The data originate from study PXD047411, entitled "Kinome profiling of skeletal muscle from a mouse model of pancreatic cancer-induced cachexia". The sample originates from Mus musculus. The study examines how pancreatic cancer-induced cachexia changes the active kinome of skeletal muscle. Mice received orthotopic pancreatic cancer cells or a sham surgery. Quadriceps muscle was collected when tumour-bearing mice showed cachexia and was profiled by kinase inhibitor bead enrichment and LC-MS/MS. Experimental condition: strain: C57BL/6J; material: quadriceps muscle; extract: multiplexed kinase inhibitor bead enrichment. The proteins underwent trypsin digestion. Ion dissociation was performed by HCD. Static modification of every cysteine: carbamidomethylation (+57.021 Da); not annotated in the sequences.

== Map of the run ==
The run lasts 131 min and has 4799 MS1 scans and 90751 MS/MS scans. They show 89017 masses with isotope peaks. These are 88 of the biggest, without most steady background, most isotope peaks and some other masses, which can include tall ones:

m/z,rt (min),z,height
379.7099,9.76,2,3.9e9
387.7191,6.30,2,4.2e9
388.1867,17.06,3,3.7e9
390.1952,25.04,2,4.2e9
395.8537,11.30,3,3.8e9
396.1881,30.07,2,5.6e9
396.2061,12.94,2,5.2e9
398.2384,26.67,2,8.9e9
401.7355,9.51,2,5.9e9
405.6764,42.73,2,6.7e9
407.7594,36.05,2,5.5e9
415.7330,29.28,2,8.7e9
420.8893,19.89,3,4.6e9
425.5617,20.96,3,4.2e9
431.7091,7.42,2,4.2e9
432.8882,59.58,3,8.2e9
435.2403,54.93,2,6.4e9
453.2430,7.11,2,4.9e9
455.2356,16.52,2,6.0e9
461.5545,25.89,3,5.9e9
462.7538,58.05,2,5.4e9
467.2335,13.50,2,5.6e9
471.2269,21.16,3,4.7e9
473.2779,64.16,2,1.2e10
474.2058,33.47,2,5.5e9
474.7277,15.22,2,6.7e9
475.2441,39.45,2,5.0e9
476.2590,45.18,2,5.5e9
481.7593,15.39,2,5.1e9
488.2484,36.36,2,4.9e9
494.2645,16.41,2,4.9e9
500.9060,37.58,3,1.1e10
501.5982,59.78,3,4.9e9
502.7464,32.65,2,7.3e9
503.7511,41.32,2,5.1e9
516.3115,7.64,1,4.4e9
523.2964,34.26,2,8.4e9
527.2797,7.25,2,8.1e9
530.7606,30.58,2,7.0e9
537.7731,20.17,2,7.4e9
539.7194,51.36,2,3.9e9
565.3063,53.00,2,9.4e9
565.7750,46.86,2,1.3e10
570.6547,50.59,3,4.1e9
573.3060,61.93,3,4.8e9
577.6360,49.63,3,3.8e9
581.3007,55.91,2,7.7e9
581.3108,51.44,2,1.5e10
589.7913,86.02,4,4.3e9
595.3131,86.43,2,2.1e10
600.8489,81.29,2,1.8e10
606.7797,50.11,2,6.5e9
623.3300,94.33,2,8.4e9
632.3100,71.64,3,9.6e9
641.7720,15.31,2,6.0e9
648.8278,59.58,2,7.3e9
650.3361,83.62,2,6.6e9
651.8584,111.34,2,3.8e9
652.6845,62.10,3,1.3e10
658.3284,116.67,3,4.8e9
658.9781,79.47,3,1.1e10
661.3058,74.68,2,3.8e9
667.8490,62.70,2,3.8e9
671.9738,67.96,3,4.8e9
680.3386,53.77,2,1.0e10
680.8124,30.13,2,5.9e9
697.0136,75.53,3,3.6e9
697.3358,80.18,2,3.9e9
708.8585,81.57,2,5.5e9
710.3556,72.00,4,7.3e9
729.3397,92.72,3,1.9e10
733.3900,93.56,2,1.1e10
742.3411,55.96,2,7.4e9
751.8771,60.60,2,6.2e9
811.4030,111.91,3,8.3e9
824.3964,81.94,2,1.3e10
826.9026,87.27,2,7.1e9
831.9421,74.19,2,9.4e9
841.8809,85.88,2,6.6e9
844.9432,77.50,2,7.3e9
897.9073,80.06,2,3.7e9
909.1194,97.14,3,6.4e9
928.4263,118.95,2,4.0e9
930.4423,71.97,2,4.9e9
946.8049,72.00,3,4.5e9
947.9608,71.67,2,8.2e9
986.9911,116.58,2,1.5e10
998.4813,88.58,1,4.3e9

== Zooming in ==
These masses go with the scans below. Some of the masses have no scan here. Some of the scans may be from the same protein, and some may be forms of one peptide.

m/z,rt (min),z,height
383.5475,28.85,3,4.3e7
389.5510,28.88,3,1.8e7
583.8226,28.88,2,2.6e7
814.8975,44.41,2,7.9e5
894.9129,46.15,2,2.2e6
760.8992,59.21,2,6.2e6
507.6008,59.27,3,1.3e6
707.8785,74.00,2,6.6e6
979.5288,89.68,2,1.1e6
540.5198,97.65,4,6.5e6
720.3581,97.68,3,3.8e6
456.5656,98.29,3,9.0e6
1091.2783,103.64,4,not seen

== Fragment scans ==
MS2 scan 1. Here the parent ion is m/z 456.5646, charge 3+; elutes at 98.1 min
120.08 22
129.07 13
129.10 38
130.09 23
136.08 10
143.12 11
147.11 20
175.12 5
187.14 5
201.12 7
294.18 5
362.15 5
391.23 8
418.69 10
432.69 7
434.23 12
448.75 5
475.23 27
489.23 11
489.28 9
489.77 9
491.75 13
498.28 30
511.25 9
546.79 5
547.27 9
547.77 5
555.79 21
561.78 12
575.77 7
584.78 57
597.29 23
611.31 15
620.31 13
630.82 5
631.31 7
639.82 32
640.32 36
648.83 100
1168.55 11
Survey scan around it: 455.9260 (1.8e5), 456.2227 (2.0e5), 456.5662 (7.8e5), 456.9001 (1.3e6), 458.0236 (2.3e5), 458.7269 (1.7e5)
Proposed peptide: unknown

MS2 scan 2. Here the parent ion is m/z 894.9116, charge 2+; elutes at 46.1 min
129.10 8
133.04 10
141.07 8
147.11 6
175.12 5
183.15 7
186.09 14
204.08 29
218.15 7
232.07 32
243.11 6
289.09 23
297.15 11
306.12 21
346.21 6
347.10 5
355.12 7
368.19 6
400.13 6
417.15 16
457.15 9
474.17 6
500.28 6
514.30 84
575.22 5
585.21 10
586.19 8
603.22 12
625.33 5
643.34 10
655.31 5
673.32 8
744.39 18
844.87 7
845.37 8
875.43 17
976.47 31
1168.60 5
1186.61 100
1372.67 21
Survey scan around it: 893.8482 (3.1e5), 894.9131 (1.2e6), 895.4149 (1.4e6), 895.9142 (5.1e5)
Proposed peptide: CAGQGEPITMTEPAQAK
Confidence: 0.99
Alternatives: -
Fragment annotation: 147.11 = y1 | 218.15 = y2 | 346.21 = y3 | 514.30 = y5 | 643.34 = y6 | 744.39 = y7 | 875.43 = y8 | 976.47 = y9 | 1186.61 = y11 | 1372.67 = y13 | 232.07 = b2 | 289.09 = b3 | 417.15 = b4 | 474.17 = b5 | 603.22 = b6 | 129.10 = y1-18 | 625.33 = y6-18 | 1168.60 = y11-18 | 400.13 = b4-17 | 457.15 = b5-17 | 585.21 = b6-18 | 586.19 = b6-17 | 133.04 = a1 | 204.08 = a2 | 575.22 = a6 | 186.09 = int GQ | 243.11 = int GQG | 297.15 = int PAQ | 368.19 = int PAQA | 673.32 = int PITMTE

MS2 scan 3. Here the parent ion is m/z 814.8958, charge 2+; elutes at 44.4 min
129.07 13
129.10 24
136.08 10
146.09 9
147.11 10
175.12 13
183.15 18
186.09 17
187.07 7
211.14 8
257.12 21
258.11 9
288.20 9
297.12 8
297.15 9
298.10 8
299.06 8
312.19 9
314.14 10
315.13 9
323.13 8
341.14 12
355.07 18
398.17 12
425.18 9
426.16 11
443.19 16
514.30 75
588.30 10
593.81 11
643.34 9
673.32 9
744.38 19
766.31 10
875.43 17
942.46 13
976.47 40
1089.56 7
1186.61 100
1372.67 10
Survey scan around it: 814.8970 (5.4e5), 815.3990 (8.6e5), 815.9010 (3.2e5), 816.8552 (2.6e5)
Relative to scan 2, this peptide measures about 160.03 Da lighter. Recurring here: that scan's y1, y5, y6, y7, y8, y9, y11 and y13. Shifted by that mass: that scan's b3 to 129.07 (b2 here), b4 to 257.12 (b3 here), b5 to 314.14 (b4 here), b6 to 443.19 (b5 here).
Proposed peptide: AGQGEPITMTEPAQAK
Confidence: 0.99
Alternatives: -
Fragment annotation: 147.11 = y1 | 514.30 = y5 | 643.34 = y6 | 744.38 = y7 | 875.43 = y8 | 976.47 = y9 | 1089.56 = y10 | 1186.61 = y11 | 593.81 = y11^2 | 1372.67 = y13 | 129.07 = b2 | 257.12 = b3 | 314.14 = b4 | 443.19 = b5 | 129.10 = y1-18 | 297.12 = b4-17 | 425.18 = b5-18 | 426.16 = b5-17 | 183.15 = int PI-28 | 186.09 = int GQ | 187.07 = int GE | 211.14 = int PI | 297.15 = int PAQ | 312.19 = int PIT | 315.13 = int QGE | 673.32 = int PITMTE

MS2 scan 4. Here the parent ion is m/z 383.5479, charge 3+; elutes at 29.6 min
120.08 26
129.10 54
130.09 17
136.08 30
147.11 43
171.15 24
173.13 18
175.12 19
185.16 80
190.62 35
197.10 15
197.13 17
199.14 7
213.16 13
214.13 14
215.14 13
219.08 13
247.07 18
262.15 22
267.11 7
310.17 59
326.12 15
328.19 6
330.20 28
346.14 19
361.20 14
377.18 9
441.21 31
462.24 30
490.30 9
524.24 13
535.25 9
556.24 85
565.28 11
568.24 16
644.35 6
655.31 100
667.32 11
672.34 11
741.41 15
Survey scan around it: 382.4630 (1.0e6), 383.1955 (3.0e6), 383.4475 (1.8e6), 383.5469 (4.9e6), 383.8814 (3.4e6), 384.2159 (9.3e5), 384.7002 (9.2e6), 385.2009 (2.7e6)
Proposed peptide: GRPPPT[Dehydrated]VTWR
Confidence: 0.35
Alternatives: something unlisted (prob. 0.65)
Fragment annotation: 175.12 = y1 | 361.20 = y2 | 462.24 = y3 | 644.35 = y5 | 741.41 = y6 | 214.13 = b2 | 197.10 = b2-17

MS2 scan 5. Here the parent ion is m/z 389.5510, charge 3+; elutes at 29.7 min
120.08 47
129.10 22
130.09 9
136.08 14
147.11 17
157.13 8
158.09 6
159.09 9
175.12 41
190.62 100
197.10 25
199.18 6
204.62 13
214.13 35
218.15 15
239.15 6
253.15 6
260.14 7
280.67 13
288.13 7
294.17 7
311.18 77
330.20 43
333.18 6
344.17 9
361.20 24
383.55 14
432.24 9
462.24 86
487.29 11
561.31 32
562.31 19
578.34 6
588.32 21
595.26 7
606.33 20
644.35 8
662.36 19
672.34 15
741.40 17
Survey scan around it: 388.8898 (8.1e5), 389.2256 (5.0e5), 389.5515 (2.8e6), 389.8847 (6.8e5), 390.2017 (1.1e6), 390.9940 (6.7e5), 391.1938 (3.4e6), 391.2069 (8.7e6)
Proposed peptide: GRPPPTVTWR
Confidence: 0.99
Alternatives: -
Fragment annotation: 175.12 = y1 | 361.20 = y2 | 462.24 = y3 | 561.31 = y4 | 662.36 = y5 | 214.13 = b2 | 311.18 = b3 | 204.62 = b4^2 | 253.15 = b5^2 | 606.33 = b6 | 158.09 = y1-17 | 344.17 = y2-17 | 644.35 = y5-18 | 741.40 = y6-18 | 197.10 = b2-17 | 588.32 = b6-18 | 578.34 = a6 | 383.55 = p-18^3 | 260.14 = int TW-28 | 288.13 = int TW | 159.09 = immonium W

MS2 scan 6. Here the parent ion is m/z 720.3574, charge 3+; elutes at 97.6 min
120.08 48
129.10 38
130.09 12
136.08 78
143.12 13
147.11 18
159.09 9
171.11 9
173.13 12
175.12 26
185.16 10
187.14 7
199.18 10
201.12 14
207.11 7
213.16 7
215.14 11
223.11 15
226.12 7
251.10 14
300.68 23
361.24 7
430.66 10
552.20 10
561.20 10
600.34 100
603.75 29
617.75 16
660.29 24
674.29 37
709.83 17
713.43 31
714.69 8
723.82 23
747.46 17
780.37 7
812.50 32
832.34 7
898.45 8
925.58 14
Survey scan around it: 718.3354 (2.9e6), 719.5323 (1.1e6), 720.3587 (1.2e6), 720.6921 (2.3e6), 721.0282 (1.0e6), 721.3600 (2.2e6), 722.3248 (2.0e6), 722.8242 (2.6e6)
Proposed peptide: YSIQNTDSSSLLVIPQVTR + a calcium ion in place of two protons (+37.947 Da) (site open)
Confidence: 0.40
Alternatives: something unlisted (prob. 0.60)
Fragment annotation: 175.12 = y1 | 600.34 = y5 | 300.68 = y5^2 | 713.43 = y6 | 812.50 = y7 | 925.58 = y8 | 898.45 = y16^2 | 251.10 = b2 | 223.11 = a2 | 714.69 = p-17^3 | 173.13 = int SI-28 | 185.16 = int LV-28 | 201.12 = int SI | 213.16 = int LV | 226.12 = int PQ | 136.08 = immonium Y

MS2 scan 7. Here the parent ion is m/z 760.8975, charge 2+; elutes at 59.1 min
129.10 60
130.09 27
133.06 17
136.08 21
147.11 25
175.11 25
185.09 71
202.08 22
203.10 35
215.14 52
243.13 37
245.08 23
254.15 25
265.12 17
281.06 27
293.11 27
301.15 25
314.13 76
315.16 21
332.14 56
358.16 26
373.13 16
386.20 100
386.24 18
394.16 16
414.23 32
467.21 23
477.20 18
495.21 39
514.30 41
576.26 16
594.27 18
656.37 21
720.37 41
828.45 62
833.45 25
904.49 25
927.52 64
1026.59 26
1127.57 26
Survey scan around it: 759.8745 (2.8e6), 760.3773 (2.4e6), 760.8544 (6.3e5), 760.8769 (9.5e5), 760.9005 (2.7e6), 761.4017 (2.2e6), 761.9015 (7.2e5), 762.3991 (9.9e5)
Proposed peptide: TTEYVVSNLKPGVN
Confidence: 0.99
Alternatives: -
Fragment annotation: 133.06 = y1 | 386.20 = y4 | 514.30 = y5 | 828.45 = y8 | 927.52 = y9 | 1026.59 = y10 | 203.10 = b2 | 332.14 = b3 | 495.21 = b4 | 594.27 = b5 | 185.09 = b2-18 | 314.13 = b3-18 | 477.20 = b4-18 | 576.26 = b5-18 | 175.11 = a2 | 467.21 = a4 | 202.08 = int SN | 254.15 = int PGV | 265.12 = int EY-28 | 293.11 = int EY | 301.15 = int VSN | 315.16 = int SNL | 394.16 = int TEY | 414.23 = int VSNL | 136.08 = immonium Y

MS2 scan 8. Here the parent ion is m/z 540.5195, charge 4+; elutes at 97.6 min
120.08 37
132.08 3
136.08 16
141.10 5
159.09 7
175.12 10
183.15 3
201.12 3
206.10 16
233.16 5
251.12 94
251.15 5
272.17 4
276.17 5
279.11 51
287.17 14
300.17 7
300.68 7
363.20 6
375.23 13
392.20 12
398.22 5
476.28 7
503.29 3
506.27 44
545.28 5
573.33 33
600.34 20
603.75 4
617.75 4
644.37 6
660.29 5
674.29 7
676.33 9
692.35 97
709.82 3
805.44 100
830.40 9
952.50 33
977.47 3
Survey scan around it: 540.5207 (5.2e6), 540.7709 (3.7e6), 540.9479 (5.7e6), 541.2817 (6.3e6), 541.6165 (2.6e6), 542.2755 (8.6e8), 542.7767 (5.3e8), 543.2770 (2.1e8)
Proposed peptide: YSIQNTDSSSLLVIPQVTR and a calcium ion in place of two protons (+37.947 Da), position not fixed by the fragments
Confidence: 0.40
Alternatives: something unlisted (prob. 0.60)
Fragment annotation: 175.12 = y1 | 276.17 = y2 | 375.23 = y3 | 503.29 = y4 | 600.34 = y5 | 300.68 = y5^2 | 136.08 = immonium Y

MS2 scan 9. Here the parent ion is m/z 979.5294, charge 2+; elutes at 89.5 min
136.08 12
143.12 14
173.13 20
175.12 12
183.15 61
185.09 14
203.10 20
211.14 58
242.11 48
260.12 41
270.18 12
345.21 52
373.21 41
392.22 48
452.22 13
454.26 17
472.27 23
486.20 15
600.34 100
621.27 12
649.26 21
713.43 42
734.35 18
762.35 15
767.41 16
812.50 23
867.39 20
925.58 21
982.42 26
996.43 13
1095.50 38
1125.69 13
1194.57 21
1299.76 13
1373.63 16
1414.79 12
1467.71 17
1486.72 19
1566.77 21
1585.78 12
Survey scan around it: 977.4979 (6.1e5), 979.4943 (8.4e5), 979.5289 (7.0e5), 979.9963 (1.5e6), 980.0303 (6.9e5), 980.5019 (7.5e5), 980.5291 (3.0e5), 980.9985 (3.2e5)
Proposed peptide: SIQNTDSSSLLVIPQVTR
Confidence: 0.90
Alternatives: -
Fragment annotation: 175.12 = y1 | 600.34 = y5 | 713.43 = y6 | 812.50 = y7 | 925.58 = y8 | 1125.69 = y10 | 1299.76 = y12 | 1414.79 = y13 | 173.13 = a2

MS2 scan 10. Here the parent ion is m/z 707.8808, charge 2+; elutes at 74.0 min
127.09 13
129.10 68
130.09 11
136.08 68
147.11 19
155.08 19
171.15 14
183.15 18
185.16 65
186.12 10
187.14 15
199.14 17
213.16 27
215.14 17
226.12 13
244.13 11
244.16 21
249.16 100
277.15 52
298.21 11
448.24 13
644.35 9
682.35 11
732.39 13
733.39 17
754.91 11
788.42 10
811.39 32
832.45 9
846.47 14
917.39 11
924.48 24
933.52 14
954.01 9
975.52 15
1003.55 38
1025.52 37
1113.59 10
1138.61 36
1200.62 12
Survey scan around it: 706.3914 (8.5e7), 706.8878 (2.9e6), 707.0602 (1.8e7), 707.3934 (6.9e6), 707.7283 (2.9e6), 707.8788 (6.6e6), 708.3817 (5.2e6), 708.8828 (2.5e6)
Proposed peptide: YILTIEN[Ammonia-loss]GVGQPK
Confidence: 0.50
Alternatives: YILTIENGVGQ[Ammonia-loss]PK (prob. 0.20); something unlisted (prob. 0.30)
The fragments leave the site open.
Fragment annotation (best match): 147.11 = y1 | 244.16 = y2 | 682.35 = y7 | 811.39 = y8 | 924.48 = y9 | 1025.52 = y10 | 1138.61 = y11 | 277.15 = b2 | 129.10 = y1-18 | 130.09 = y1-17 | 249.16 = a2 | 187.14 = int LT-28 | 215.14 = int LT | 226.12 = int QP | 136.08 = immonium Y

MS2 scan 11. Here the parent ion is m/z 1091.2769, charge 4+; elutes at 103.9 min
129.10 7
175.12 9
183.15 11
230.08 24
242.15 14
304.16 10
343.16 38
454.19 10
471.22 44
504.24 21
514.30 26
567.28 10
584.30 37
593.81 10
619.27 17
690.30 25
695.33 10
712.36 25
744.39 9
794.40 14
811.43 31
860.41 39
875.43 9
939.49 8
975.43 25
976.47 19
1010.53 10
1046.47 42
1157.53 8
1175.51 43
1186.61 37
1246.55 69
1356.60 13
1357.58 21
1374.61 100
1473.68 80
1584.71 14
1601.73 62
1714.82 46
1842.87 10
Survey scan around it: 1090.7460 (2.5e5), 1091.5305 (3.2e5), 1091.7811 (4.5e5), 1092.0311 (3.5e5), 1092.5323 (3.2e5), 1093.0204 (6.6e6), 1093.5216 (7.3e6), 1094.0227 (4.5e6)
Compared with scan 2, the neutral mass is about 2573.27 Da heavier. The peaks in common include scan 2's y5, y7, y8, y9 and y11.
Proposed peptide: TTEYVVSNLKPGVNYYFQVSAVNCAGQGEPITMTEPAQAK
Confidence: 0.60
Alternatives: something unlisted (prob. 0.40)
Fragment annotation: 514.30 = y5 | 744.39 = y7 | 875.43 = y8 | 976.47 = y9 | 1186.61 = y11 | 593.81 = y11^2 | 129.10 = y1-18

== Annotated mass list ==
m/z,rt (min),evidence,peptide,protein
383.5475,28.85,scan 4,GRPPPT[Dehydrated]VTWR (only a guess),"Ttn, if the peptide is right"
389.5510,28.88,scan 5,GRPPPTVTWR,Ttn
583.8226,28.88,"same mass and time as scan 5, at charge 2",GRPPPTVTWR,Ttn
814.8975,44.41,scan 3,AGQGEPITMTEPAQAK,Ttn
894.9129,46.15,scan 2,CAGQGEPITMTEPAQAK,Ttn
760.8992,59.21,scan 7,TTEYVVSNLKPGVN,Ttn
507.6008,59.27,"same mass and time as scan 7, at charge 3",TTEYVVSNLKPGVN,Ttn
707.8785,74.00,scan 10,YILTIEN[Ammonia-loss]GVGQPK (uncertain),"Ttn, if the peptide is right"
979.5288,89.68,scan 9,SIQNTDSSSLLVIPQVTR,Ttn
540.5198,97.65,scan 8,"YSIQNTDSSSLLVIPQVTR plus a calcium ion in place of two protons (+37.947 Da), site not determined (only a guess)","Ttn, if the peptide is right"
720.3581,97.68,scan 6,YSIQNTDSSSLLVIPQVTR with a calcium ion in place of two protons (+37.947 Da) (unlocalised) (only a guess),"Ttn, if the peptide is right"
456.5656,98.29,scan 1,not assigned,-
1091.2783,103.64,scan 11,TTEYVVSNLKPGVNYYFQVSAVNCAGQGEPITMTEPAQAK (uncertain),"Ttn, if the peptide is right"

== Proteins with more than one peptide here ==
- Scans 2, 3, 5, 7 and 9: 5 peptides of Titin (Ttn, A2ASS6). These scans cover residues 29013-29026, 29036-29052, 29086-29095 and 29108-29125 of its 35213 residues. Scans 4, 6, 8, 10 and 11 may belong here too.